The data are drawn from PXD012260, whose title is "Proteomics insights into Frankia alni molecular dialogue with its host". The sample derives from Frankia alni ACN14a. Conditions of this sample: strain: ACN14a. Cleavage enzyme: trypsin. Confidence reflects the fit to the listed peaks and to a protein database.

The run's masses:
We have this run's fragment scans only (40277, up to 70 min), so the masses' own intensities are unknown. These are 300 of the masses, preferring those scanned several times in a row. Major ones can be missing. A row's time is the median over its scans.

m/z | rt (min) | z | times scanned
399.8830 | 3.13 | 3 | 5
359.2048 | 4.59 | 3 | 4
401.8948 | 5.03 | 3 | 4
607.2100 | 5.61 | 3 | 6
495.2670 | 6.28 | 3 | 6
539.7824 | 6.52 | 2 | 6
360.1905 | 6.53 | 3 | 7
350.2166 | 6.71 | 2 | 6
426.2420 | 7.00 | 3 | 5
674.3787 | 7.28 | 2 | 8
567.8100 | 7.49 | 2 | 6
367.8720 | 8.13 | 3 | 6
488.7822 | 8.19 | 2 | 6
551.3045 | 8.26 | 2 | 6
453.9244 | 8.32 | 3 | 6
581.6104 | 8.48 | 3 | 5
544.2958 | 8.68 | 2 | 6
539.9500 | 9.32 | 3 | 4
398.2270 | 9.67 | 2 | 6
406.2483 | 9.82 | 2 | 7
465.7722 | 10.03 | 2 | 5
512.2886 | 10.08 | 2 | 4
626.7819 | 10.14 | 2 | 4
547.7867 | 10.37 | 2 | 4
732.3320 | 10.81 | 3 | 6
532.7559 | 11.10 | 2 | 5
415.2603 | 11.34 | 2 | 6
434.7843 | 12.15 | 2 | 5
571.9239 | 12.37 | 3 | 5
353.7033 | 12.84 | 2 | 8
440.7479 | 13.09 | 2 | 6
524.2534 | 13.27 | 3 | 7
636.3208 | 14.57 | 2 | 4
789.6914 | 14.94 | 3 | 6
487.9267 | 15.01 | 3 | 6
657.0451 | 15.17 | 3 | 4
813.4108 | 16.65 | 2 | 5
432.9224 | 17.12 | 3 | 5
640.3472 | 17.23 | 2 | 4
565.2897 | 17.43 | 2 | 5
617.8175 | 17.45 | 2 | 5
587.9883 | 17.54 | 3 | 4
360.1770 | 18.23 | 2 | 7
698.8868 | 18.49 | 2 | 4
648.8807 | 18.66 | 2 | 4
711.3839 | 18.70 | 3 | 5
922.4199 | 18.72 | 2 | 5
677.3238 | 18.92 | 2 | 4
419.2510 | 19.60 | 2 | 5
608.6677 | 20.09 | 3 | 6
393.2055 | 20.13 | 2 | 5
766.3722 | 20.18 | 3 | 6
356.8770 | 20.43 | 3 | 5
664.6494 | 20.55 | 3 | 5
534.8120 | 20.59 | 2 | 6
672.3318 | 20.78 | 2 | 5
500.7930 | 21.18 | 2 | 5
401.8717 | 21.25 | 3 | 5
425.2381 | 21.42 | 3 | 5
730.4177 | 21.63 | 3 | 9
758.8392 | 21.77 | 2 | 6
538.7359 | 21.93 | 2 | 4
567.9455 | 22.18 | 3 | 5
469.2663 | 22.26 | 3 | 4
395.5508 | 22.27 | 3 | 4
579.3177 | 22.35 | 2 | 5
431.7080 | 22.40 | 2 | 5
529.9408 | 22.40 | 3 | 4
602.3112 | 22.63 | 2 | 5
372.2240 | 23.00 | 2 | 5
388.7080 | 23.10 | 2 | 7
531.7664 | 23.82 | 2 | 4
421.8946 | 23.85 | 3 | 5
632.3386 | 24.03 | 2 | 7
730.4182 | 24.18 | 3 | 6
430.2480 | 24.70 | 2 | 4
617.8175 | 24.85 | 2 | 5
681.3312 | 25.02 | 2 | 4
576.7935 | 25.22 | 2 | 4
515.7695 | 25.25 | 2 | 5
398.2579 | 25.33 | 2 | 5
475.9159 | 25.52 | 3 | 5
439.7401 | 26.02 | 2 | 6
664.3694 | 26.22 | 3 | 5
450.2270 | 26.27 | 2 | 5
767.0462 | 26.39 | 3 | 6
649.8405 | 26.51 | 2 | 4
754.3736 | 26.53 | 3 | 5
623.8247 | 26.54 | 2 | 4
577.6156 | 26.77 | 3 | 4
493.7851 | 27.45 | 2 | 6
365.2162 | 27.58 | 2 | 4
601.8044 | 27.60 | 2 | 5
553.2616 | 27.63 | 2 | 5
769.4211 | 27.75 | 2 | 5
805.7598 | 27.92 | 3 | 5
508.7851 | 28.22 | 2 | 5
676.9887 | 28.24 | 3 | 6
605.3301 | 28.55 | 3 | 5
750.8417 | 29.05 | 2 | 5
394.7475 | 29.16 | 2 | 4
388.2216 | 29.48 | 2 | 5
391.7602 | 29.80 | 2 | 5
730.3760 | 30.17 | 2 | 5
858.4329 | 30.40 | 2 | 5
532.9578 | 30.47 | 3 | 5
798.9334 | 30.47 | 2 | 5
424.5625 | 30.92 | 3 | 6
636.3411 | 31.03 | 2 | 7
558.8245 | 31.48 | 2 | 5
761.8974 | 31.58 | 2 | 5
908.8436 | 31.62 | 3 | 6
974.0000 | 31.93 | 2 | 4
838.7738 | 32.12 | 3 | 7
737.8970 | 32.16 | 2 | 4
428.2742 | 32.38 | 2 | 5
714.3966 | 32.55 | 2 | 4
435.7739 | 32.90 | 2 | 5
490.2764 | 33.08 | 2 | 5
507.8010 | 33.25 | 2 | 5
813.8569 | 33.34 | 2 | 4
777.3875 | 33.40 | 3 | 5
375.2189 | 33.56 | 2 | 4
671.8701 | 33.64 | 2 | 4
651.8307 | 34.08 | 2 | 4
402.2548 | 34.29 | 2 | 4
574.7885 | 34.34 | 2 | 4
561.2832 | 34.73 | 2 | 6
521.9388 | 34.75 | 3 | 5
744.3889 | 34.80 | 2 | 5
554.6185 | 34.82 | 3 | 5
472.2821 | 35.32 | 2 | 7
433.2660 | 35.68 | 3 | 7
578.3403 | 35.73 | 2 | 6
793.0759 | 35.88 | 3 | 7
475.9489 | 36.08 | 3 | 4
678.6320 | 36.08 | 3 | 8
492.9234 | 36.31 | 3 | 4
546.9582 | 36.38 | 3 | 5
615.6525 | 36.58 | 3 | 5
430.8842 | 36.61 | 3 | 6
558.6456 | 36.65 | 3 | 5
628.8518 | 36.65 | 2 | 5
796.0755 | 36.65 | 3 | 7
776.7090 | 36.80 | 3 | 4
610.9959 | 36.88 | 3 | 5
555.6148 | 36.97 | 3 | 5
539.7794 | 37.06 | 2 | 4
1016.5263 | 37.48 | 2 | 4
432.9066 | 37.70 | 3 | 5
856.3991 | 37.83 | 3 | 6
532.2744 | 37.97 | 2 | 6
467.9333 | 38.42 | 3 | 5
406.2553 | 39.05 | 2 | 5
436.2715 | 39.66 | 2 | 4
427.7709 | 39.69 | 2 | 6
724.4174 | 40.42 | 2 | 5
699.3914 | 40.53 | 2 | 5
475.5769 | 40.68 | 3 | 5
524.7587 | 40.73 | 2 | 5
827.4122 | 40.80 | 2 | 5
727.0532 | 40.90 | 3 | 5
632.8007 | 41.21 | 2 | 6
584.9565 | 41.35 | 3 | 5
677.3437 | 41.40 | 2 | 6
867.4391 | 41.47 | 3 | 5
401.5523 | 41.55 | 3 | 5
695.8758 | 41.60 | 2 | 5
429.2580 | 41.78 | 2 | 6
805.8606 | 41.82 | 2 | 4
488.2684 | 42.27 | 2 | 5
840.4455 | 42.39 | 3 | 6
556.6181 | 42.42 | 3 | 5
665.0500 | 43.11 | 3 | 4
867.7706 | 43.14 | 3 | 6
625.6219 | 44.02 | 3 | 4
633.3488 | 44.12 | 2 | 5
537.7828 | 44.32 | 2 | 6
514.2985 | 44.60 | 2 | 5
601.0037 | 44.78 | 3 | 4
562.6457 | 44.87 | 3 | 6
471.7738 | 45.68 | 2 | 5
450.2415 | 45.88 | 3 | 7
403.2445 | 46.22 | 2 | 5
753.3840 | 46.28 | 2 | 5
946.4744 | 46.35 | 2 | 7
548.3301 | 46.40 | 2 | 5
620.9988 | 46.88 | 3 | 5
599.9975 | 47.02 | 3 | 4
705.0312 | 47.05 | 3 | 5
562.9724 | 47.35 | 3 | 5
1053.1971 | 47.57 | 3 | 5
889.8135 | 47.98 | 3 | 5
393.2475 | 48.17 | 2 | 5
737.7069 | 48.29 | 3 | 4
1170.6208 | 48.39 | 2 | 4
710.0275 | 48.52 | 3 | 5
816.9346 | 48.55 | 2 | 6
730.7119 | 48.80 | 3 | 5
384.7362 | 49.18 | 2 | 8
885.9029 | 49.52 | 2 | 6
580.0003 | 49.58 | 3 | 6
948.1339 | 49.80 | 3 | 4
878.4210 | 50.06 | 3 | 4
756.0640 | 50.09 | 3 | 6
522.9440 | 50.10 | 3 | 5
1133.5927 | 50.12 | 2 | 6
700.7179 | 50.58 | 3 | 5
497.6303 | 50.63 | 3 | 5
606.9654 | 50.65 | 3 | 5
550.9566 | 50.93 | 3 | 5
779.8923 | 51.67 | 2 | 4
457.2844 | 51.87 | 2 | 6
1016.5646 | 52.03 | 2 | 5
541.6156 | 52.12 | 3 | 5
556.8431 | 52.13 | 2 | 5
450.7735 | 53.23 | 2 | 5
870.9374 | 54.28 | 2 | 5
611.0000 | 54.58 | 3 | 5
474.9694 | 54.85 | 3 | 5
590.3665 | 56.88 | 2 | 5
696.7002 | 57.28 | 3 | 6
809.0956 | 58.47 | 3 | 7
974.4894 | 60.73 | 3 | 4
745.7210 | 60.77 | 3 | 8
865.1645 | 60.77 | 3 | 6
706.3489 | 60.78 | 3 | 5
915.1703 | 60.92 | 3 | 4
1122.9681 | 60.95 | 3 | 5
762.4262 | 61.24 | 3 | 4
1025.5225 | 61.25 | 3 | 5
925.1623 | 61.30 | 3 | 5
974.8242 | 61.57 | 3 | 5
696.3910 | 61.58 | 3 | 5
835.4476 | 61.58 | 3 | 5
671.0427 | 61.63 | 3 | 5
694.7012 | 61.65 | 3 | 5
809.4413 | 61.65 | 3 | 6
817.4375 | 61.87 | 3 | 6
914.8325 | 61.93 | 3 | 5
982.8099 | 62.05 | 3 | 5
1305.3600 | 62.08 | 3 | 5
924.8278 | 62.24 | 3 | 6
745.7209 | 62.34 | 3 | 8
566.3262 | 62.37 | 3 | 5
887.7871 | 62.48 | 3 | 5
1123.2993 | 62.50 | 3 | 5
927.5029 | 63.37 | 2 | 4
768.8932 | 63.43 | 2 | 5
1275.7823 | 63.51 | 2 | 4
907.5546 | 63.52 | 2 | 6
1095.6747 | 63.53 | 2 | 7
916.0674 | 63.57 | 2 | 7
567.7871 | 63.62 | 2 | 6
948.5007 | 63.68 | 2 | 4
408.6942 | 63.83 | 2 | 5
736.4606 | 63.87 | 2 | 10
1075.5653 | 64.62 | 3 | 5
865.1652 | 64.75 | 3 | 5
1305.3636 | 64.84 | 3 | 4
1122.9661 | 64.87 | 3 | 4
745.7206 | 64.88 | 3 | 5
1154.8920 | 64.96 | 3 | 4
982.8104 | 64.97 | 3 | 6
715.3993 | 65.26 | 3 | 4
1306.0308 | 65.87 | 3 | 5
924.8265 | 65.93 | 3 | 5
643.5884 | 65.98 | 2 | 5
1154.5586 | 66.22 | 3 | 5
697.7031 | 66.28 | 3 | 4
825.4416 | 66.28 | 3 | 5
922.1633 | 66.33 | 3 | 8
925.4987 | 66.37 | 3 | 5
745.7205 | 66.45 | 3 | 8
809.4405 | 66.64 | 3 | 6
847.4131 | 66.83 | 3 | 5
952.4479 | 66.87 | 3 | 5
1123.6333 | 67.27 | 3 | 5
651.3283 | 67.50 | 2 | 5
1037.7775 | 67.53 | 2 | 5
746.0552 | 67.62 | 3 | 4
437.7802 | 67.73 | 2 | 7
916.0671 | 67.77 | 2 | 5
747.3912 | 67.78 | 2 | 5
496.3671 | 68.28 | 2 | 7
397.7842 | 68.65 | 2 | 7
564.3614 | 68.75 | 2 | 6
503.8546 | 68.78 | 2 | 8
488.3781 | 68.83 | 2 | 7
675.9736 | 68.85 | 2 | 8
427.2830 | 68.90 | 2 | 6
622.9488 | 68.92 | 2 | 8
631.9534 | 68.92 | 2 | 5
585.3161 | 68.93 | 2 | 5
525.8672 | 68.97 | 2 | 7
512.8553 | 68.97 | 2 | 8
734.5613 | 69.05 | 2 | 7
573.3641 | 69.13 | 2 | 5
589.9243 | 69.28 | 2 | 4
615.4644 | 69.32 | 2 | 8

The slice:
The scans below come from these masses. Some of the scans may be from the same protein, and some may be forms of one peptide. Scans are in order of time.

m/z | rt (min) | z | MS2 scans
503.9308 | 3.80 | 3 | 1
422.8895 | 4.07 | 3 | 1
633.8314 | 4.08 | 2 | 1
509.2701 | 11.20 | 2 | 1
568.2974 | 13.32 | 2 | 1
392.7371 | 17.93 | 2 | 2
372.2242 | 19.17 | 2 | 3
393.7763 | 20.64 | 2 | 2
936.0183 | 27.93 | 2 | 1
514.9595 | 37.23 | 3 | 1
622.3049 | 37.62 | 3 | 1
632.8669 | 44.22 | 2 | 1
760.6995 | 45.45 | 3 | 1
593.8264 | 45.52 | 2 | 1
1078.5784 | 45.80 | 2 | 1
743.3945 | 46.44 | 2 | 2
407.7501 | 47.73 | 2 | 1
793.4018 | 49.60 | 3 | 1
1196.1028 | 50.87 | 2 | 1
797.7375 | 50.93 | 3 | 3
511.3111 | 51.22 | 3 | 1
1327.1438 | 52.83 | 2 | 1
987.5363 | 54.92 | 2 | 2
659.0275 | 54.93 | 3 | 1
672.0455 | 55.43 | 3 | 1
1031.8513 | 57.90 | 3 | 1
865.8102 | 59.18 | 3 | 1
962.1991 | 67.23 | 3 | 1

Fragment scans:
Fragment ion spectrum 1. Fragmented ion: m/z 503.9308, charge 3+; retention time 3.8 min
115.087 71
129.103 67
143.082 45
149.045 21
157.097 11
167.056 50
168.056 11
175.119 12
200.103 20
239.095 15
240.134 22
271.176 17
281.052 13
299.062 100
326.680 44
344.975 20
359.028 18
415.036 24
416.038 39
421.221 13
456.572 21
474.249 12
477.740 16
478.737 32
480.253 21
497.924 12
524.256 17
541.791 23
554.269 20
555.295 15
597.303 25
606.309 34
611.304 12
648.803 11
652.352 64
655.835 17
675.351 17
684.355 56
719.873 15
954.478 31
Candidate peptides:
#1 AAGVEKGSGTPHRDK (prob. 0.99)
From: Large ribosomal subunit protein uL11 (rplK, Q0RRT6)
Explained peaks:
m/z 115.087: a2
m/z 129.103: y1-H2O
m/z 652.352: y5
m/z 684.355: y13²⁺
m/z 143.082: b2
m/z 326.680: y5²⁺
m/z 606.309: y11²⁺
m/z 954.478: y9
m/z 597.303: y11-H2O²⁺
m/z 541.791: y10²⁺
m/z 456.572: y13³⁺
m/z 480.253: y14³⁺
m/z 200.103: b3
m/z 675.351: y13-H2O²⁺
m/z 477.740: y9²⁺
m/z 719.873: y14²⁺
m/z 555.295: y4
m/z 497.924: parent-H2O³⁺
m/z 157.097: internal GV

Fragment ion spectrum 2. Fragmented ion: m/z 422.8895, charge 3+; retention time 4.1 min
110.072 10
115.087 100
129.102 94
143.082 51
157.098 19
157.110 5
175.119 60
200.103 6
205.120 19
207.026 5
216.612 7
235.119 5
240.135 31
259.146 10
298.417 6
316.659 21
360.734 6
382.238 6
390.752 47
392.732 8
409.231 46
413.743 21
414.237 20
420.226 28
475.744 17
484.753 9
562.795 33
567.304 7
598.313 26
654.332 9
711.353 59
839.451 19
Compared with scan 1, this peptide measures about 243.12 Da lighter. Shared peaks include scan 1's b2 and b3. Moved by the same mass, divided by the ion's charge: that scan's y5 to 409.231 (y3 here), y5²⁺ to 205.120 (y3²⁺ here), y9 to 711.353 (y7 here), y10²⁺ to 420.226 (y8²⁺ here), y11²⁺ to 484.753 (y9²⁺ here).
Candidate peptides:
#1 AAGVEKGSGTPHR (prob. 0.99)
From: Large ribosomal subunit protein uL11 (rplK, Q0RRT6)
Explained peaks:
m/z 115.087: a2
m/z 129.102: internal GV-CO
m/z 175.119: y1
m/z 711.353: y7
m/z 143.082: b2
m/z 409.231: y3
m/z 562.795: y11²⁺
m/z 420.226: y8²⁺
m/z 598.313: y12²⁺
m/z 414.237: internal GVEK
m/z 205.120: y3²⁺
m/z 839.451: y8
m/z 157.098: internal GV
m/z 475.744: y9-H2O²⁺
m/z 110.072: immonium H
m/z 654.332: y6
m/z 484.753: y9²⁺
m/z 567.304: y5
m/z 200.103: b3
m/z 235.119: internal PH
m/z 157.110: y1-H2O

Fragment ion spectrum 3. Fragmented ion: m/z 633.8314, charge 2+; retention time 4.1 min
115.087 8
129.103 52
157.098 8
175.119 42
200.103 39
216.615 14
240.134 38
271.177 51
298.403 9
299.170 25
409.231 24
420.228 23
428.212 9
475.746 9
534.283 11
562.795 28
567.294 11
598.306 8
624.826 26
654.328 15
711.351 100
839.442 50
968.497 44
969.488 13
Same neutral mass as scan 2, in a different charge state and at about the same time. The peaks in common include that scan's y3, y5, y6, y7, y8, y8²⁺, y11²⁺ and y12²⁺.
Candidate peptides:
#1 AAGVEKGSGTPHR (prob. 0.99)
From: Large ribosomal subunit protein uL11 (rplK, Q0RRT6)
Explained peaks:
m/z 711.351: y7
m/z 129.103: internal GV-CO
m/z 271.177: a4
m/z 839.442: y8
m/z 968.497: y9
m/z 175.119: y1
m/z 200.103: b3
m/z 562.795: y11²⁺
m/z 624.826: parent-H2O²⁺
m/z 299.170: b4
m/z 409.231: y3
m/z 420.228: y8²⁺
m/z 654.328: y6
m/z 567.294: y5
m/z 534.283: y10²⁺
m/z 475.746: y9-H2O²⁺
m/z 428.212: b5
m/z 157.098: internal GV
m/z 598.306: y12²⁺
m/z 115.087: a2

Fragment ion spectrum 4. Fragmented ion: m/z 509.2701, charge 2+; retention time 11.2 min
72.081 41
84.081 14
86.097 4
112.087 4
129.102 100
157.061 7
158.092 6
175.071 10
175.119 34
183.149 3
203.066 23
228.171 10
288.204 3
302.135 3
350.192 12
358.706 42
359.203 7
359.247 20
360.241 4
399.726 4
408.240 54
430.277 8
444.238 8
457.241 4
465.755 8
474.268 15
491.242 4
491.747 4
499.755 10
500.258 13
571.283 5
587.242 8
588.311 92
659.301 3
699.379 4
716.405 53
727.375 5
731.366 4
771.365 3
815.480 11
Candidate peptides:
#1 SDVKNDALR (prob. 0.99)
From: Oxidoreductase molybdopterin-binding domain-containing protein (FRAAL2167, Q0RNS0)
Explained peaks:
m/z 588.311: y5
m/z 408.240: y7²⁺
m/z 716.405: y6
m/z 358.706: y6²⁺
m/z 72.081: immonium V
m/z 175.119: y1
m/z 203.066: b2
m/z 474.268: y4
m/z 84.081: immonium K-NH3
m/z 350.192: y6-NH3²⁺
m/z 815.480: y7
m/z 175.071: a2
m/z 228.171: internal VK
m/z 465.755: y8²⁺
m/z 158.092: y1-NH3
m/z 571.283: y5-NH3
m/z 86.097: immonium L/I
m/z 112.087: immonium R-NH3
m/z 399.726: y7-NH3²⁺
m/z 699.379: y6-NH3
m/z 457.241: y4-NH3
m/z 302.135: b3
m/z 659.301: b6
m/z 288.204: y2
Probable co-eluting peptide: ERGEDLAAR (2+), giving y4 430.277, b5 587.242, y7 731.366, b7 771.365

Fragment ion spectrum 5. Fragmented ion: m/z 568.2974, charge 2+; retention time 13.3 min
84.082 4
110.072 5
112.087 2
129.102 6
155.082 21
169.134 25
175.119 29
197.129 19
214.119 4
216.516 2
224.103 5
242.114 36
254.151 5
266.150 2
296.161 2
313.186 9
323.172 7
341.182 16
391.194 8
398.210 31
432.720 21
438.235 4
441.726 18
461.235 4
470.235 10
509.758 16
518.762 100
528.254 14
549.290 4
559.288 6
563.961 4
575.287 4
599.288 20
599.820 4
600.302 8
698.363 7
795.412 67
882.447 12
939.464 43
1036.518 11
Candidate peptides:
#1 VPGSPVAHTDR (prob. 0.99)
From: THAP4-like heme-binding domain-containing protein (FRAAL3254, Q0RKQ7)
Explained peaks:
m/z 518.762: y10²⁺
m/z 795.412: y7
m/z 939.464: y9
m/z 242.114: internal PGS
m/z 398.210: y7²⁺
m/z 175.119: y1
m/z 169.134: a2
m/z 155.082: internal PG
m/z 432.720: y8-H2O²⁺
m/z 599.288: y5
m/z 197.129: b2
m/z 441.726: y8²⁺
m/z 341.182: b4
m/z 509.758: y10-H2O²⁺
m/z 528.254: y4
m/z 882.447: y8
m/z 1036.518: y10
m/z 470.235: y9²⁺
m/z 313.186: a4
m/z 391.194: y3
m/z 698.363: y6
m/z 323.172: b4-H2O
m/z 559.288: parent-H2O²⁺
m/z 224.103: internal PGS-H2O
m/z 254.151: b3
m/z 110.072: immonium H
m/z 438.235: b5
m/z 461.235: y9-H2O²⁺
m/z 112.087: immonium R-NH3

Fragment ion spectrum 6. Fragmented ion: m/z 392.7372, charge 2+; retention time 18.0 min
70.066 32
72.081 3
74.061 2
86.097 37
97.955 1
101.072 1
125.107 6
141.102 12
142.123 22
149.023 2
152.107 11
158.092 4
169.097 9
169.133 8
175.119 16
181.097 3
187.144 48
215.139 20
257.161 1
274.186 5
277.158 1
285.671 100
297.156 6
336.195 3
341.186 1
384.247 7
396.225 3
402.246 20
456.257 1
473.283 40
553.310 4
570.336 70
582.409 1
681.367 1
Candidate peptides:
#1 LTPAQVR (prob. 0.99)
From: Large ribosomal subunit protein uL11 (rplK, Q0RRT6)
Explained peaks:
m/z 285.671: y5²⁺
m/z 570.336: y5
m/z 187.144: a2
m/z 473.283: y4
m/z 86.097: immonium L/I
m/z 70.066: immonium P
m/z 215.139: b2
m/z 402.246: y3
m/z 175.119: y1
m/z 141.102: internal PA-CO
m/z 169.097: internal PA
m/z 297.156: internal PAQ
m/z 274.186: y2
m/z 553.310: y5-NH3
m/z 158.092: y1-NH3
m/z 336.195: y6²⁺
m/z 72.081: immonium V
m/z 396.225: internal PAQV
m/z 74.061: immonium T
m/z 277.158: y5-NH3²⁺
m/z 456.257: y4-NH3
m/z 257.161: y2-NH3
m/z 101.072: immonium Q

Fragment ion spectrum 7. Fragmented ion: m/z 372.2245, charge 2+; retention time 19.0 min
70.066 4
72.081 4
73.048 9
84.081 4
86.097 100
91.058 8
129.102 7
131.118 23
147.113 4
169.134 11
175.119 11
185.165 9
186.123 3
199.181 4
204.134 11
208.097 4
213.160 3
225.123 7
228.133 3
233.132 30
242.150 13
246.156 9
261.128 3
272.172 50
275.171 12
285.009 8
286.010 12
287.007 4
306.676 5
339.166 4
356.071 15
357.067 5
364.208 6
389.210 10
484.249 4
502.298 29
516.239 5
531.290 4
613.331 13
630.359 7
Candidate peptides:
#1 LQINAGK (prob. 0.99)
From: Large ribosomal subunit protein uL11 (rplK, Q0RRT6)
Explained peaks:
m/z 86.097: immonium L/I
m/z 502.298: y5
m/z 242.150: b2
m/z 613.331: y6-NH3
m/z 275.171: y3
m/z 204.134: y2
m/z 389.210: y4
m/z 225.123: b2-NH3
m/z 630.359: y6
m/z 129.102: y1-H2O
m/z 147.113: y1
m/z 84.081: immonium K-NH3
m/z 228.133: internal IN
m/z 186.123: y2-H2O

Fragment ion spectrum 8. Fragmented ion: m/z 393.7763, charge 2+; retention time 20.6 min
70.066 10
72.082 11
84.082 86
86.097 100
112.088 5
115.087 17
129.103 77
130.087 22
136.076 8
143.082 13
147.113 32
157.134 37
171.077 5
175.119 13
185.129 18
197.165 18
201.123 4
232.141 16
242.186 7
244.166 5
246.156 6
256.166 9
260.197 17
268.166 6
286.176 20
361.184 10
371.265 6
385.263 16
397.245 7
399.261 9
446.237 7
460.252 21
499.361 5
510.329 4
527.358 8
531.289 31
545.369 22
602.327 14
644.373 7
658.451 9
Candidate peptides:
#1 KITAIIK (prob. 0.99)
From: Large ribosomal subunit protein uL11 (rplK, Q0RRT6)
Explained peaks:
m/z 86.097: immonium L/I
m/z 84.082: immonium K-NH3
m/z 129.103: y1-H2O
m/z 147.113: y1
m/z 130.087: y1-NH3
m/z 545.369: y5
m/z 286.176: internal ITA
m/z 260.197: y2
m/z 385.263: parent-NH3²⁺
m/z 399.261: internal ITAI
m/z 658.451: y6
m/z 527.358: b5
m/z 242.186: b2
m/z 397.245: b4-NH3
m/z 268.166: internal ITA-H2O
m/z 499.361: a5
m/z 510.329: b5-NH3

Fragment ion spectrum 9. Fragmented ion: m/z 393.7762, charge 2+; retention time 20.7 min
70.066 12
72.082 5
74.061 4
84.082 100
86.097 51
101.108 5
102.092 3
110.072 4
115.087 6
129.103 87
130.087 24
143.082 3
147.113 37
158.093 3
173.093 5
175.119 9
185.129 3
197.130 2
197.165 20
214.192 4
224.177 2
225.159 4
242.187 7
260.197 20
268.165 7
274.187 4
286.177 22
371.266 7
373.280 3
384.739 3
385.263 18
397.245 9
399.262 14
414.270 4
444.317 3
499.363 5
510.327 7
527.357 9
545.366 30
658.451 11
Same precursor as scan 8 and at about the same time. Recurring here: that scan's b2, b5, y1, y2, y5 and y6.
Candidate peptides:
#1 KITAIIK (prob. 0.99)
From: Large ribosomal subunit protein uL11 (rplK, Q0RRT6)
Explained peaks:
m/z 84.082: immonium K-NH3
m/z 129.103: y1-H2O
m/z 86.097: immonium L/I
m/z 147.113: y1
m/z 545.366: y5
m/z 130.087: y1-NH3
m/z 286.177: internal ITA
m/z 260.197: y2
m/z 385.263: parent-NH3²⁺
m/z 399.262: internal ITAI
m/z 658.451: y6
m/z 527.357: b5
m/z 397.245: b4-NH3
m/z 510.327: b5-NH3
m/z 242.187: b2
m/z 268.165: internal ITA-H2O
m/z 499.363: a5
m/z 173.093: internal TA
m/z 101.108: a1
m/z 414.270: b4
m/z 225.159: b2-NH3
m/z 214.192: a2
m/z 74.061: immonium T
m/z 373.280: y3
m/z 444.317: y4
m/z 185.129: internal AI
m/z 224.177: b2-H2O

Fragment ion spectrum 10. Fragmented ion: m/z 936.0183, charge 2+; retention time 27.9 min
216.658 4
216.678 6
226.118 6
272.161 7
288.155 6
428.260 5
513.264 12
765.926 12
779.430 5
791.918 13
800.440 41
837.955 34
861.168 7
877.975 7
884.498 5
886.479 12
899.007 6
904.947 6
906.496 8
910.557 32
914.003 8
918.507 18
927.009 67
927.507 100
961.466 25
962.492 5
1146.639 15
Compared with scan 5, the neutral mass is about 735.44 Da heavier. Shifted by that mass, divided by the ion's charge: scan 5's y1 to 910.557 (y8 here), y7²⁺ to 765.926 (y14²⁺ here), y9²⁺ to 837.955 (y16²⁺ here), y10²⁺ to 886.479 (y17²⁺ here).
Candidate peptides:
#1 VPGSPVAHTDRNVLRPVG (prob. 0.90)
From: THAP4-like heme-binding domain-containing protein (FRAAL3254, Q0RKQ7)
Explained peaks:
m/z 927.507: parent-NH3²⁺
m/z 927.009: parent-H2O²⁺
m/z 800.440: b15²⁺
m/z 837.955: y16²⁺
m/z 910.557: y8
m/z 961.466: b10
m/z 791.918: b15-NH3²⁺
m/z 886.479: y17²⁺
m/z 765.926: y14²⁺
m/z 272.161: y3
m/z 877.975: y17-NH3²⁺
m/z 428.260: y4

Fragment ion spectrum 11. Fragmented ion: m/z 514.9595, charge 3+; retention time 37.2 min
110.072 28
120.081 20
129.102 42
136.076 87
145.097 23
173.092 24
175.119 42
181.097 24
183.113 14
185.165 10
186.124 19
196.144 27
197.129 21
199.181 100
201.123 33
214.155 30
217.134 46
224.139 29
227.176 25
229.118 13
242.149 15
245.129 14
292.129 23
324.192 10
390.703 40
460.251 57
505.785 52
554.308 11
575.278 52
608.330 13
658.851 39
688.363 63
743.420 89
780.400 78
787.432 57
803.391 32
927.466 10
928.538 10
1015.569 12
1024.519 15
Candidate peptides:
#1 LITAESGKPLTWAR (prob. 0.90)
From: Succinate-semialdehyde dehydrogenase I, NADP-dependent (FRAAL6082, Q0RCW8)
Explained peaks:
m/z 199.181: a2
m/z 743.420: y6
m/z 175.119: y1
m/z 658.851: y12²⁺
m/z 227.176: b2
m/z 608.330: y11²⁺
m/z 1015.569: y9
m/z 928.538: y8
Probable co-eluting peptide: EVYQPFPEEHLR (3+), giving b2 229.118, y4 554.308, y6 780.400, y7 927.466, y8 1024.519

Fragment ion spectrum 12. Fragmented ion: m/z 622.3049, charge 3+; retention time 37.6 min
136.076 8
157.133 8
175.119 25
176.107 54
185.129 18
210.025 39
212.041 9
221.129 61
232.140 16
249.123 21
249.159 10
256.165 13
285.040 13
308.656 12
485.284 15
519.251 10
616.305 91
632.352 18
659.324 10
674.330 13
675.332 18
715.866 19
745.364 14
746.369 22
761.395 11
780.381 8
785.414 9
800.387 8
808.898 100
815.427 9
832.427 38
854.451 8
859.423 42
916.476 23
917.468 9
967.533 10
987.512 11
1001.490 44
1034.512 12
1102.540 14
Candidate peptides:
#1 FTGELTRLDTDPTGEGR (prob. 0.99)
From: Succinate-semialdehyde dehydrogenase I, NADP-dependent (FRAAL6082, Q0RCW8)
Explained peaks:
m/z 808.898: y15²⁺
m/z 616.305: y6
m/z 221.129: a2
m/z 859.423: y16²⁺
m/z 175.119: y1
m/z 249.123: b2
m/z 715.866: y13²⁺
m/z 232.140: y2
m/z 308.656: y6²⁺
m/z 659.324: y12²⁺
m/z 519.251: y5
m/z 780.381: y14²⁺
m/z 800.387: y15-NH3²⁺

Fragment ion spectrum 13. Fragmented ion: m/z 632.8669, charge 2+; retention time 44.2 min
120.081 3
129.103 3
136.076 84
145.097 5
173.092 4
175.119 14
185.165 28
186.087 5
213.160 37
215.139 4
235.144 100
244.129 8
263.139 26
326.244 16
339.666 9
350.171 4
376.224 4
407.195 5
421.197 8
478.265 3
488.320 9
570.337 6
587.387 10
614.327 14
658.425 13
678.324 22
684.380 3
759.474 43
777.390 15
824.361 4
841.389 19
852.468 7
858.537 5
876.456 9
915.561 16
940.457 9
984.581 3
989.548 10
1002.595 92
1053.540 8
Candidate peptides:
#1 YVSGVTAVTLVR (prob. 0.99)
From: Oxidoreductase molybdopterin-binding domain-containing protein (FRAAL2167, Q0RNS0)
Explained peaks:
m/z 235.144: a2
m/z 1002.595: y10
m/z 136.076: immonium Y
m/z 759.474: y7
m/z 263.139: b2
m/z 915.561: y9
m/z 175.119: y1
m/z 658.425: y6
m/z 587.387: y5
m/z 488.320: y4
m/z 244.129: internal VSG
m/z 145.097: internal TA-CO
m/z 407.195: b4
m/z 858.537: y8
m/z 215.139: internal TL
m/z 173.092: internal TA
m/z 350.171: b3
m/z 984.581: y10-H2O
Probable co-eluting peptide: LVLVYPM[+15.9949]TTGR (2+), giving b2 213.160, b3 326.244, y6 678.324, y7 841.389, y8 940.457, y9 1053.540

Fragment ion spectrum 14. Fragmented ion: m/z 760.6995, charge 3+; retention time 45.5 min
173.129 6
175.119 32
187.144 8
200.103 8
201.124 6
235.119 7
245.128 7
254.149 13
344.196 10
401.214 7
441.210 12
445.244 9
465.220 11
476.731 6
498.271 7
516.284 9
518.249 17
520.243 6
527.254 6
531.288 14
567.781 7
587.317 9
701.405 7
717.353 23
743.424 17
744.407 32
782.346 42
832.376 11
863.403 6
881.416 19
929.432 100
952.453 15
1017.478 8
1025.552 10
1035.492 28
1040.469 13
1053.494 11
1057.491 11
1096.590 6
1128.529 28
Candidate peptides:
#1 HPFDDGLVATVAQPDADQVER (prob. 0.99)
From: Succinate-semialdehyde dehydrogenase I, NADP-dependent (FRAAL6082, Q0RCW8)
Explained peaks:
m/z 929.432: y8
m/z 782.346: b7
m/z 175.119: y1
m/z 1128.529: y10
m/z 1035.492: b10-H2O
m/z 717.353: y6
m/z 881.416: b8
m/z 518.249: b10-H2O²⁺
m/z 952.453: b9
m/z 531.288: y4
m/z 1040.469: y9-NH3
m/z 441.210: b8²⁺
m/z 1053.494: b10
m/z 1057.491: y9
m/z 465.220: y8²⁺
m/z 832.376: y7
m/z 200.103: internal AQ
m/z 245.128: internal PF
m/z 235.119: b2
m/z 567.781: b11-H2O²⁺
m/z 476.731: b9²⁺
m/z 520.243: y9-H2O²⁺
m/z 201.124: internal TV
m/z 863.403: b8-H2O
m/z 173.129: internal TV-CO
m/z 527.254: b10²⁺

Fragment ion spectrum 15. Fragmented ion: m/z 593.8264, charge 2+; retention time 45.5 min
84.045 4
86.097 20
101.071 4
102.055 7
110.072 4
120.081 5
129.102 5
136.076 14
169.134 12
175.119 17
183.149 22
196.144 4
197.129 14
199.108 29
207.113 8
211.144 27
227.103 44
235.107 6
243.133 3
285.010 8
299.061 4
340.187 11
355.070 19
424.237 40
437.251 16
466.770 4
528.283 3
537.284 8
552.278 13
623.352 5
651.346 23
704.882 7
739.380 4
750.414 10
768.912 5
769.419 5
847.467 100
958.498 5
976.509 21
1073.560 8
Candidate peptides:
#1 LPEPVVDYVR (prob. 0.99)
From: Trans-aconitate 2-methyltransferase (FRAAL3382, Q0RKD2)
Explained peaks:
m/z 847.467: y7
m/z 227.103: internal PE
m/z 424.237: y7²⁺
m/z 199.108: internal PE-CO
m/z 211.144: b2
m/z 651.346: y5
m/z 183.149: a2
m/z 976.509: y8
m/z 86.097: immonium L/I
m/z 175.119: y1
m/z 437.251: y3
m/z 136.076: immonium Y
m/z 197.129: internal PV
m/z 552.278: y4
m/z 169.134: internal PV-CO
m/z 340.187: b3
m/z 537.284: y9²⁺
m/z 1073.560: y9
m/z 102.055: immonium E
m/z 958.498: y8-H2O
m/z 84.045: immonium E-H2O
m/z 528.283: y9-H2O²⁺

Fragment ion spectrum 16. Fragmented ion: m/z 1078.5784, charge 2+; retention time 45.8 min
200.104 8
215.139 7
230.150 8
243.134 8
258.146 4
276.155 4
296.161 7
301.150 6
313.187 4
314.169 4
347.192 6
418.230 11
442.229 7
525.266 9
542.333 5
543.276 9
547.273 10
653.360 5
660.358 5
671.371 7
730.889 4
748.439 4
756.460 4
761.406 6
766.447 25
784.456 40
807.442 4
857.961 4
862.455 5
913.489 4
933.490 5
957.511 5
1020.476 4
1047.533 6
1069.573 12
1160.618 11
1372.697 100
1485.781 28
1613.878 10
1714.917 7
Candidate peptides:
#1 EIAQTKLPDLNATTIEAAEK (prob. 0.99)
From: Large ribosomal subunit protein uL11 (rplK, Q0RRT6)
Explained peaks:
m/z 1372.697: y13
m/z 784.456: b7
m/z 1485.781: y14
m/z 766.447: b7-H2O
m/z 1069.573: parent-H2O²⁺
m/z 1160.618: y11
m/z 418.230: y4
m/z 1613.878: y15
m/z 547.273: y5
m/z 525.266: b5-H2O
m/z 543.276: b5
m/z 243.134: b2
m/z 230.150: internal TK
m/z 200.104: internal AQ
m/z 1714.917: y16
m/z 671.371: b6
m/z 215.139: a2
m/z 296.161: b3-H2O
m/z 442.229: b4
m/z 347.192: y3
m/z 1047.533: y10
m/z 301.150: internal AQT
m/z 761.406: y7
m/z 862.455: y8
m/z 653.360: b6-H2O
m/z 957.511: y18²⁺
m/z 660.358: y6
m/z 933.490: y9
m/z 913.489: y17-NH3²⁺
m/z 756.460: a7
m/z 313.187: internal IAQ
m/z 857.961: y16²⁺
m/z 258.146: y2-H2O
m/z 276.155: y2
m/z 314.169: b3
m/z 807.442: y15²⁺

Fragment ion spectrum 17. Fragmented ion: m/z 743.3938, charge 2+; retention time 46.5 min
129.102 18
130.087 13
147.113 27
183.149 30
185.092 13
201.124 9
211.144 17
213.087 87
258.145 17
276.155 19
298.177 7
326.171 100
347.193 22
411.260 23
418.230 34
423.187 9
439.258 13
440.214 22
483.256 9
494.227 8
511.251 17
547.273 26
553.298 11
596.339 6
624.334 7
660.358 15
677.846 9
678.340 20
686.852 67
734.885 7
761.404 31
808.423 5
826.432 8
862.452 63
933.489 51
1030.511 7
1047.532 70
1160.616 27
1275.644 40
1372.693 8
Compared with scan 16, the neutral mass is about 670.37 Da lighter. The peaks in common include that scan's y5, y6, y7, y8, y9, y10, y11 and y13.
Candidate peptides:
#1 LPDLNATTIEAAEK (prob. 0.99)
From: Large ribosomal subunit protein uL11 (rplK, Q0RRT6)
Explained peaks:
m/z 326.171: b3
m/z 213.087: internal PD
m/z 1047.532: y10
m/z 686.852: y13²⁺
m/z 862.452: y8
m/z 933.489: y9
m/z 1275.644: y12
m/z 418.230: y4
m/z 761.404: y7
m/z 183.149: a2
m/z 1160.616: y11
m/z 147.113: y1
m/z 547.273: y5
m/z 411.260: a4
m/z 347.193: y3
m/z 440.214: internal PDLN
m/z 678.340: y13-NH3²⁺
m/z 276.155: y2
m/z 129.102: y1-H2O
m/z 211.144: b2
m/z 258.145: y2-H2O
m/z 511.251: internal PDLNA
m/z 660.358: y6
m/z 185.092: internal PD-CO
m/z 130.087: y1-NH3
m/z 439.258: b4
m/z 553.298: b5
m/z 677.846: y13-H2O²⁺
m/z 1372.693: y13
m/z 826.432: b8
m/z 298.177: a3
m/z 624.334: b6
m/z 734.885: parent-NH3²⁺
m/z 1030.511: y10-NH3
m/z 596.339: a6
m/z 808.423: b8-H2O

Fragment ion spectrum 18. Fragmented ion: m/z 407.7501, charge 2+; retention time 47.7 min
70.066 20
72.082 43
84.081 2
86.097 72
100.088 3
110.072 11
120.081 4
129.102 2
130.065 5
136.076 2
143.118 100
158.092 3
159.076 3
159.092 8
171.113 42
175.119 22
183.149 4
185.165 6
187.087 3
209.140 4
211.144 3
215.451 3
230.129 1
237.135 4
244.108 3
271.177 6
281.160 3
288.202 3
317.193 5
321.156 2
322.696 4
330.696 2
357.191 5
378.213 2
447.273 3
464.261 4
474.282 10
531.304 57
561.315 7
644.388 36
Candidate peptides:
#1 AVIGWLR (prob. 0.99)
From: Aminoglycoside phosphotransferase domain-containing protein (FRAAL4770, Q0RGH6)
Explained peaks:
m/z 143.118: a2
m/z 86.097: immonium L/I
m/z 531.304: y4
m/z 72.082: immonium V
m/z 171.113: b2
m/z 644.388: y5
m/z 175.119: y1
m/z 474.282: y3
m/z 159.092: immonium W
m/z 271.177: y2-NH3
m/z 357.191: internal IGW
m/z 322.696: y5²⁺
m/z 288.202: y2
m/z 244.108: internal GW
m/z 158.092: y1-NH3

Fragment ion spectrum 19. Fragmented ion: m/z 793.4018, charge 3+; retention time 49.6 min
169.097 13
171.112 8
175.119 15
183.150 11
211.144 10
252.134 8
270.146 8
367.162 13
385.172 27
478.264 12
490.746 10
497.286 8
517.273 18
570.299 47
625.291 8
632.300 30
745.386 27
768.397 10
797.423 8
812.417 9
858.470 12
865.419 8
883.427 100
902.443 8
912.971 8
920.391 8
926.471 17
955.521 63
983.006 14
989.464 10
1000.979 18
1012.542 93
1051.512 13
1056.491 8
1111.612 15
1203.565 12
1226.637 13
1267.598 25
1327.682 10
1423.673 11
Candidate peptides:
#1 ALRGGDPTDPATDVGPLIDEAAAR (prob. 0.99)
From: Succinate-semialdehyde dehydrogenase I, NADP-dependent (FRAAL6082, Q0RCW8)
Explained peaks:
m/z 883.427: b9
m/z 1012.542: y10
m/z 955.521: y9
m/z 570.299: b6
m/z 632.300: y6
m/z 745.386: y7
m/z 385.172: internal TDPA
m/z 1267.598: b13
m/z 517.273: y5
m/z 175.119: y1
m/z 1111.612: y11
m/z 169.097: internal PA
m/z 1226.637: y12
m/z 1051.512: b11
m/z 858.470: y8
m/z 478.264: y9²⁺
m/z 1423.673: b15
m/z 183.150: internal PL-CO
m/z 211.144: internal PL
m/z 1327.682: y13
m/z 490.746: b10²⁺
m/z 768.397: b8
m/z 252.134: internal PAT-H2O
m/z 625.291: b13-H2O²⁺
m/z 270.146: internal PAT
m/z 865.419: b9-H2O

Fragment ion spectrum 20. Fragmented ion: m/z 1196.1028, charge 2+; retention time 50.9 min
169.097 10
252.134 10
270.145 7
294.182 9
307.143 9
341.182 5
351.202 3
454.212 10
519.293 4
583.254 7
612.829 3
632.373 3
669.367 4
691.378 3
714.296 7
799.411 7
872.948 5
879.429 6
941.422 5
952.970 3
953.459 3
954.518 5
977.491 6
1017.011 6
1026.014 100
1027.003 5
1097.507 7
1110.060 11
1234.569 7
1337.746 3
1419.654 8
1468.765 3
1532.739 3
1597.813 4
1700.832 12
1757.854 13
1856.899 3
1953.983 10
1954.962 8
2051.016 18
Candidate peptides:
#1 ATPAPPVGPALGQHGVNIMEFC[+57.0215]K (prob. 0.99)
From: Large ribosomal subunit protein uL11 (rplK, Q0RRT6)
Explained peaks:
m/z 1026.014: y19²⁺
m/z 2051.016: y19
m/z 1757.854: y16
m/z 1700.832: y15
m/z 1110.060: y21²⁺
m/z 252.134: b3-H2O
m/z 1953.983: y18
m/z 169.097: internal PA
m/z 454.212: y3
m/z 294.182: internal PPV
m/z 307.143: y2
m/z 1419.654: y12
m/z 714.296: y5
m/z 270.145: b3
m/z 1234.569: y10
m/z 1097.507: y9
m/z 583.254: y4
m/z 977.491: y18²⁺
m/z 1017.011: y19-H2O²⁺
m/z 879.429: y16²⁺
m/z 941.422: y7
m/z 341.182: b4
m/z 519.293: internal PAPPVG
m/z 351.202: internal PPVG
m/z 1856.899: y17
m/z 1532.739: y13
m/z 691.378: b8

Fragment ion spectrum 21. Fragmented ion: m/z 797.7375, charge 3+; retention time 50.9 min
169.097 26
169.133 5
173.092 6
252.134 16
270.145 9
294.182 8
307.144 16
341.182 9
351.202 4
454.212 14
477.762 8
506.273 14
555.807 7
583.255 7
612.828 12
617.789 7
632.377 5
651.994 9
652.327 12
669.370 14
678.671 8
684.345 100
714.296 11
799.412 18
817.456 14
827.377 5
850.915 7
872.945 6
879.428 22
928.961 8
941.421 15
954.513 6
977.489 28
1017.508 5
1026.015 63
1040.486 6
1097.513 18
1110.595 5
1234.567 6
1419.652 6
The same neutral mass as scan 20, at another charge and at about the same time. Shared peaks include scan 20's y5, y7, y9, y10, y12, y16²⁺, y18²⁺ and y19²⁺.
Candidate peptides:
#1 ATPAPPVGPALGQHGVNIMEFC[+57.0215]K (prob. 0.99)
From: Large ribosomal subunit protein uL11 (rplK, Q0RRT6)
Explained peaks:
m/z 1026.015: y19²⁺
m/z 977.489: y18²⁺
m/z 169.097: internal PA
m/z 879.428: y16²⁺
m/z 1097.513: y9
m/z 252.134: b3-H2O
m/z 307.144: y2
m/z 941.421: y7
m/z 454.212: y3
m/z 714.296: y5
m/z 270.145: b3
m/z 341.182: b4
m/z 928.961: y17²⁺
m/z 294.182: internal PPV
m/z 850.915: y15²⁺
m/z 583.255: y4
m/z 617.789: y10²⁺
m/z 1234.567: y10
m/z 1419.652: y12
m/z 173.092: b2
m/z 1040.486: y8
m/z 1017.508: y19-NH3²⁺
m/z 827.377: y6
m/z 351.202: internal PPVG

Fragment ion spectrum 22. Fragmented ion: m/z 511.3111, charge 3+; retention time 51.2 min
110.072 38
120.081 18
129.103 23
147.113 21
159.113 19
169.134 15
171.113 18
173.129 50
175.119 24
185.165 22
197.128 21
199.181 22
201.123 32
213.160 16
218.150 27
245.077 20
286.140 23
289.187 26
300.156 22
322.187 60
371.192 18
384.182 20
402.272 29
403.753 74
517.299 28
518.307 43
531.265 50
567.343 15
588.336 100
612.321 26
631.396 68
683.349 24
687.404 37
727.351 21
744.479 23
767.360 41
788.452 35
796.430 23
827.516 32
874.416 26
Candidate peptides:
#1 IAHPVLLTVADLAAK (prob. 0.99)
From: Oxidoreductase molybdopterin-binding domain-containing protein (FRAAL2167, Q0RNS0)
Explained peaks:
m/z 588.336: y6
m/z 631.396: b6
m/z 322.187: b3
m/z 518.307: b5
m/z 110.072: immonium H
m/z 687.404: y7
m/z 788.452: y8
m/z 827.516: b8-H2O
m/z 201.123: y2-NH3
m/z 402.272: y4
m/z 517.299: y5
m/z 218.150: y2
m/z 289.187: y3
m/z 744.479: b7
m/z 129.103: y1-H2O
m/z 286.140: internal VAD
m/z 300.156: internal ADL
m/z 185.165: internal VL-CO
m/z 197.128: internal PV
m/z 147.113: y1
m/z 371.192: internal ADLA
m/z 171.113: internal VA
m/z 213.160: internal VL
m/z 169.134: internal PV-CO

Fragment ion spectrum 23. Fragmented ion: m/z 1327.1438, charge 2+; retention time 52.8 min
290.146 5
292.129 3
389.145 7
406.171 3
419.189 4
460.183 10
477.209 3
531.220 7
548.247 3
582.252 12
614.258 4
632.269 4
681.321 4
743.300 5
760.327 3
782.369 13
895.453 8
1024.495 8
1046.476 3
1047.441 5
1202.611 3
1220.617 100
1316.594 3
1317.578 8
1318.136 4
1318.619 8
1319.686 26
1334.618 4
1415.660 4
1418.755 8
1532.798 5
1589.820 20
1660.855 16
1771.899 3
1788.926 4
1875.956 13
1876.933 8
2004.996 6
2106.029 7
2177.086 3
Candidate peptides:
#1 QYNAATESQAGNVVPVEITVYEDR (prob. 0.99)
From: Large ribosomal subunit protein uL11 (rplK, Q0RRT6)
Explained peaks:
m/z 1220.617: y10
m/z 1319.686: y11
m/z 1589.820: y14
m/z 1660.855: y15
m/z 1875.956: y17
m/z 782.369: y6
m/z 582.252: y4
m/z 460.183: b4-NH3
m/z 895.453: y7
m/z 1318.619: parent-NH3²⁺
m/z 1024.495: y8
m/z 1418.755: y12
m/z 1317.578: b13-NH3
m/z 2106.029: y19
m/z 531.220: b5-NH3
m/z 389.145: b3-NH3
m/z 2004.996: y18
m/z 1532.798: y13
m/z 1047.441: b10-NH3
m/z 290.146: y2
m/z 1318.136: parent-H2O²⁺
m/z 1788.926: y16
m/z 681.321: y5
m/z 632.269: b6-NH3
m/z 419.189: y3
m/z 1415.660: b14-H2O
m/z 2177.086: y20
m/z 292.129: b2
m/z 1771.899: y16-NH3
m/z 548.247: b5
m/z 760.327: b7-H2O
m/z 406.171: b3
m/z 477.209: b4
m/z 1202.611: y10-H2O
m/z 1316.594: b13-H2O

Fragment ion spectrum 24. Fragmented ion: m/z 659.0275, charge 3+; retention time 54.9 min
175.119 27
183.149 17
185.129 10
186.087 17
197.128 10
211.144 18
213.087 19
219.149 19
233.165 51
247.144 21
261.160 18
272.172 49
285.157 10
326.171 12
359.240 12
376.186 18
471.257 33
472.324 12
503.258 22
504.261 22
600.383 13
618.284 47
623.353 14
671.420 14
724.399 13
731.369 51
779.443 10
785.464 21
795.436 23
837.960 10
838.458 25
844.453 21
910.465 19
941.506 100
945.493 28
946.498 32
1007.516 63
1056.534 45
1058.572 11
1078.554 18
Candidate peptides:
#1 GQTLIAGGVVAPDATSFTLR via the M+1 peak (prob. 0.90)
From: THAP4-like heme-binding domain-containing protein (FRAAL3254, Q0RKQ7)
Explained peaks:
m/z 1007.516: y9
m/z 175.119: y1
m/z 795.436: y7
m/z 504.261: y9²⁺
m/z 910.465: y8
m/z 1078.554: y10
m/z 186.087: b2
m/z 623.353: y5
m/z 724.399: y6
m/z 779.443: b9-H2O
m/z 285.157: internal AGGV

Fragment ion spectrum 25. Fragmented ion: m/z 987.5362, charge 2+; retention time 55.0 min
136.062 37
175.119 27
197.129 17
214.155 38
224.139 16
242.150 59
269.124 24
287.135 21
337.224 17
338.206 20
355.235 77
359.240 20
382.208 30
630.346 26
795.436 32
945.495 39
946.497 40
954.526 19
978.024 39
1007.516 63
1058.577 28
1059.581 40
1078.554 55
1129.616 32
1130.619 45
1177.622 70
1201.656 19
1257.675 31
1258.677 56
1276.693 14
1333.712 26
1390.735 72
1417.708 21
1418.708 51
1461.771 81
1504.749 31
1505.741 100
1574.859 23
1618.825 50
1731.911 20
Candidate peptides:
#1 GQTLIAGGVVAPDATSFTLR (prob. 0.99)
From: THAP4-like heme-binding domain-containing protein (FRAAL3254, Q0RKQ7)
Explained peaks:
m/z 1461.771: y15
m/z 1390.735: y14
m/z 1177.622: y11
m/z 1007.516: y9
m/z 1258.677: y12-H2O
m/z 1078.554: y10
m/z 795.436: y7
m/z 382.208: b4-H2O
m/z 175.119: y1
m/z 1333.712: y13
m/z 269.124: b3-H2O
m/z 1574.859: y16
m/z 287.135: b3
m/z 1276.693: y12
Probable co-eluting peptide: QLLLSC[+57.0215]GAALC[+57.0215]NAQLALR (2+), giving b2 242.150, b3 355.235, y3 359.240, y8 945.495, y9 1058.577, y10 1129.616, y12 1257.675, y13 1417.708

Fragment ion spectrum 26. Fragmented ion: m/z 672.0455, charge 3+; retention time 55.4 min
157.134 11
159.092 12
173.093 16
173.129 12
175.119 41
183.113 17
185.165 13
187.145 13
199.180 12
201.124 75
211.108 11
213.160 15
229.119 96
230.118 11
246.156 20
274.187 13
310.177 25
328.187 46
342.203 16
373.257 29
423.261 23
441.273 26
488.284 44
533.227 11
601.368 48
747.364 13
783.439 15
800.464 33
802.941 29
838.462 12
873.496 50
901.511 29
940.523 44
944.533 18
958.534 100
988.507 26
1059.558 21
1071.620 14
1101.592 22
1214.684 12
Candidate peptides:
#1 LADVVGVGSDVKGLLAGGMVR via the M+1 peak (prob. 0.40)
From: Uncharacterized protein (FRAAL5666, Q0RE16), if the peptide is right
Explained peaks:
m/z 873.496: y9
m/z 175.119: y1
m/z 274.187: y2
m/z 157.134: a2

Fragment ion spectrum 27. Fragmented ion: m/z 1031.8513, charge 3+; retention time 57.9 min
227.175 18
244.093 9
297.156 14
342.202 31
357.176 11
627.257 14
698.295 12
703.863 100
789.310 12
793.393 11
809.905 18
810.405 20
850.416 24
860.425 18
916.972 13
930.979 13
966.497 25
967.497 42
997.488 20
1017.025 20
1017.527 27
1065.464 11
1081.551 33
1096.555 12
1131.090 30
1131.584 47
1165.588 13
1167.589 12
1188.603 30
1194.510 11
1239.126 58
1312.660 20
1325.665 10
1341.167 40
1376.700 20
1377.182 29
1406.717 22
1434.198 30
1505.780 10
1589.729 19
Candidate peptides:
#1 LLDAGFTDVEVTLTPDPARFEQVEQFR (prob. 0.99)
From: Trans-aconitate 2-methyltransferase (FRAAL3382, Q0RKD2)
Explained peaks:
m/z 703.863: y11²⁺
m/z 1239.126: y21²⁺
m/z 1131.584: y19²⁺ 13C
m/z 967.497: y16²⁺
m/z 1341.167: y23²⁺
m/z 1081.551: y18²⁺
m/z 342.202: b3
m/z 1131.090: y19²⁺
m/z 1188.603: y20²⁺
m/z 1434.198: y25²⁺
m/z 1017.527: y17²⁺ 13C
m/z 1406.717: y11
m/z 1376.700: y24²⁺
m/z 810.405: y13²⁺ 13C
m/z 1312.660: y22²⁺
m/z 1017.025: y17²⁺
m/z 860.425: y14²⁺
m/z 227.175: b2
m/z 809.905: y13²⁺
m/z 916.972: y15²⁺
m/z 357.176: internal EQV
m/z 244.093: internal DAG

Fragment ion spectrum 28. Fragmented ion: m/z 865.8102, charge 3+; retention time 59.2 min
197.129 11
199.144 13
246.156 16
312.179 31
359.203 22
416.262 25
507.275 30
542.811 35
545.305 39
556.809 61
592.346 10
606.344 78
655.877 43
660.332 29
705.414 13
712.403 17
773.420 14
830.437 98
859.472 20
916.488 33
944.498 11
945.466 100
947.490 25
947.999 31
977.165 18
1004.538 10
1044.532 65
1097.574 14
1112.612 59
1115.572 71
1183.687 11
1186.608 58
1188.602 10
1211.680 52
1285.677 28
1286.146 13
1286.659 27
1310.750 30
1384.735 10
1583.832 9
Candidate peptides:
#1 VVREEVFGPVVVVAAVDGLDEGLAR (prob. 0.99)
From: Succinate-semialdehyde dehydrogenase I, NADP-dependent (FRAAL6082, Q0RCW8)
Explained peaks:
m/z 945.466: y9
m/z 830.437: y8
m/z 606.344: b11²⁺
m/z 1115.572: y11
m/z 1044.532: y10
m/z 556.809: b10²⁺
m/z 1112.612: b10
m/z 1186.608: y12
m/z 1211.680: b11
m/z 655.877: b12²⁺
m/z 545.305: y5
m/z 916.488: b8
m/z 1310.750: b12
m/z 507.275: b9²⁺
m/z 660.332: y6
m/z 1285.677: y13
m/z 416.262: y4
m/z 859.472: b7
m/z 712.403: b6
m/z 246.156: y2
m/z 773.420: y7
m/z 705.414: b13²⁺
m/z 199.144: b2
m/z 197.129: internal PV
m/z 1183.687: a11
m/z 1384.735: y14

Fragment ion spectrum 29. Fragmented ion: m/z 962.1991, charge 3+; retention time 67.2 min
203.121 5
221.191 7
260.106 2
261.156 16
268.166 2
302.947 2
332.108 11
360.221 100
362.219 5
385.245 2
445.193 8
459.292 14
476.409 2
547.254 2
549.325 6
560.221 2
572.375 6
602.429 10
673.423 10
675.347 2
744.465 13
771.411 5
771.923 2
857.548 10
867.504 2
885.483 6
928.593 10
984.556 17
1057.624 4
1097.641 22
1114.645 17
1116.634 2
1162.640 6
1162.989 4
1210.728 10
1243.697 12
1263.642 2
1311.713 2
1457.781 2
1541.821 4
Candidate peptides: no reliable match
Some peaks fit a peptide that may have been co-isolated: VMQTSKPLVIISEDVEGEALATLVVNK (3+), giving y2 261.156, y3 360.221, y4 459.292, b5 547.254, y5 572.375, y6 673.423, b6 675.347, y7 744.465, y8 857.548, b8 885.483, b9 984.556, y10 1057.624, b10 1097.641, y11 1114.645, b11 1210.728, y12 1243.697, y14 1457.781, b14 1541.821

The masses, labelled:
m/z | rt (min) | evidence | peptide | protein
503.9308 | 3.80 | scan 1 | AAGVEKGSGTPHRDK | rplK
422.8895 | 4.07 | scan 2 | AAGVEKGSGTPHR | rplK
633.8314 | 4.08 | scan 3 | AAGVEKGSGTPHR | rplK
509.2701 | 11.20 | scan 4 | SDVKNDALR | Oxidoreductase molybdopterin-binding domain-containing protein (Q0RNS0)
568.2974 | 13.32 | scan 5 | VPGSPVAHTDR | THAP4-like heme-binding domain-containing protein (Q0RKQ7)
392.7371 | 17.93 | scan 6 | LTPAQVR | rplK
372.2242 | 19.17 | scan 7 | LQINAGK | rplK
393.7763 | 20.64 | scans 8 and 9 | KITAIIK | rplK
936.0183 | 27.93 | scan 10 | VPGSPVAHTDRNVLRPVG | THAP4-like heme-binding domain-containing protein (Q0RKQ7)
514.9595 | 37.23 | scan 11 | LITAESGKPLTWAR | Succinate-semialdehyde dehydrogenase I, NADP-dependent (Q0RCW8)
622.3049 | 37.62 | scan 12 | FTGELTRLDTDPTGEGR | Succinate-semialdehyde dehydrogenase I, NADP-dependent (Q0RCW8)
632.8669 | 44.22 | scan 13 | YVSGVTAVTLVR | Oxidoreductase molybdopterin-binding domain-containing protein (Q0RNS0)
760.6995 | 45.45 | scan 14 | HPFDDGLVATVAQPDADQVER | Succinate-semialdehyde dehydrogenase I, NADP-dependent (Q0RCW8)
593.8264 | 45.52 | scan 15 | LPEPVVDYVR | Trans-aconitate 2-methyltransferase (Q0RKD2)
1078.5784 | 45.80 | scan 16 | EIAQTKLPDLNATTIEAAEK | rplK
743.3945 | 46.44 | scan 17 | LPDLNATTIEAAEK | rplK
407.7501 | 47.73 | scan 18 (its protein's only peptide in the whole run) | AVIGWLR | Aminoglycoside phosphotransferase domain-containing protein (Q0RGH6) (rests on one peptide)
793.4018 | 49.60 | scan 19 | ALRGGDPTDPATDVGPLIDEAAAR | Succinate-semialdehyde dehydrogenase I, NADP-dependent (Q0RCW8)
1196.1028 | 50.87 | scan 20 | ATPAPPVGPALGQHGVNIMEFC[+57.0215]K | rplK
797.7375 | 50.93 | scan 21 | ATPAPPVGPALGQHGVNIMEFC[+57.0215]K | rplK
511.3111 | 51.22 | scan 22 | IAHPVLLTVADLAAK | Oxidoreductase molybdopterin-binding domain-containing protein (Q0RNS0)
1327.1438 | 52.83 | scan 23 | QYNAATESQAGNVVPVEITVYEDR | rplK
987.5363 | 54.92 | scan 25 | GQTLIAGGVVAPDATSFTLR | THAP4-like heme-binding domain-containing protein (Q0RKQ7)
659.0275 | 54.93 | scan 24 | GQTLIAGGVVAPDATSFTLR via the M+1 peak | THAP4-like heme-binding domain-containing protein (Q0RKQ7)
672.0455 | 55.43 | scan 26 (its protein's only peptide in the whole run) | LADVVGVGSDVKGLLAGGMVR via the M+1 peak (only a guess) | Uncharacterized protein (Q0RE16), if the peptide is right (rests on one peptide)
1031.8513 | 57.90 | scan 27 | LLDAGFTDVEVTLTPDPARFEQVEQFR | Trans-aconitate 2-methyltransferase (Q0RKD2)
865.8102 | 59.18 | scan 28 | VVREEVFGPVVVVAAVDGLDEGLAR | Succinate-semialdehyde dehydrogenase I, NADP-dependent (Q0RCW8)
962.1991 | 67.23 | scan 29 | not assigned | -

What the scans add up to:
- Scans 1, 2, 3, 6, 7, 8, 9, 16, 17, 20, 21 and 23: 9 peptides of Large ribosomal subunit protein uL11 (rplK, Q0RRT6). These scans cover residues 7-67, 85-99 and 103-129 of its 144 residues.
- Scans 4, 13 and 22: 3 peptides of Oxidoreductase molybdopterin-binding domain-containing protein (FRAAL2167, Q0RNS0). These scans cover residues 66-80, 119-127 and 185-196 of its 199 residues.
- Scans 5, 10, 24 and 25: 3 peptides of THAP4-like heme-binding domain-containing protein (FRAAL3254, Q0RKQ7). These scans cover residues 124-143 and 193-210 of its 210 residues.
- Scans 11, 12, 14, 19 and 28: 5 peptides of Succinate-semialdehyde dehydrogenase I, NADP-dependent (FRAAL6082, Q0RCW8). These scans cover residues 24-44, 85-98, 118-134, 312-335 and 376-400 of its 480 residues.
- Scans 15 and 27: 2 peptides of Trans-aconitate 2-methyltransferase (FRAAL3382, Q0RKD2). These scans cover residues 172-198 and 229-238 of its 248 residues.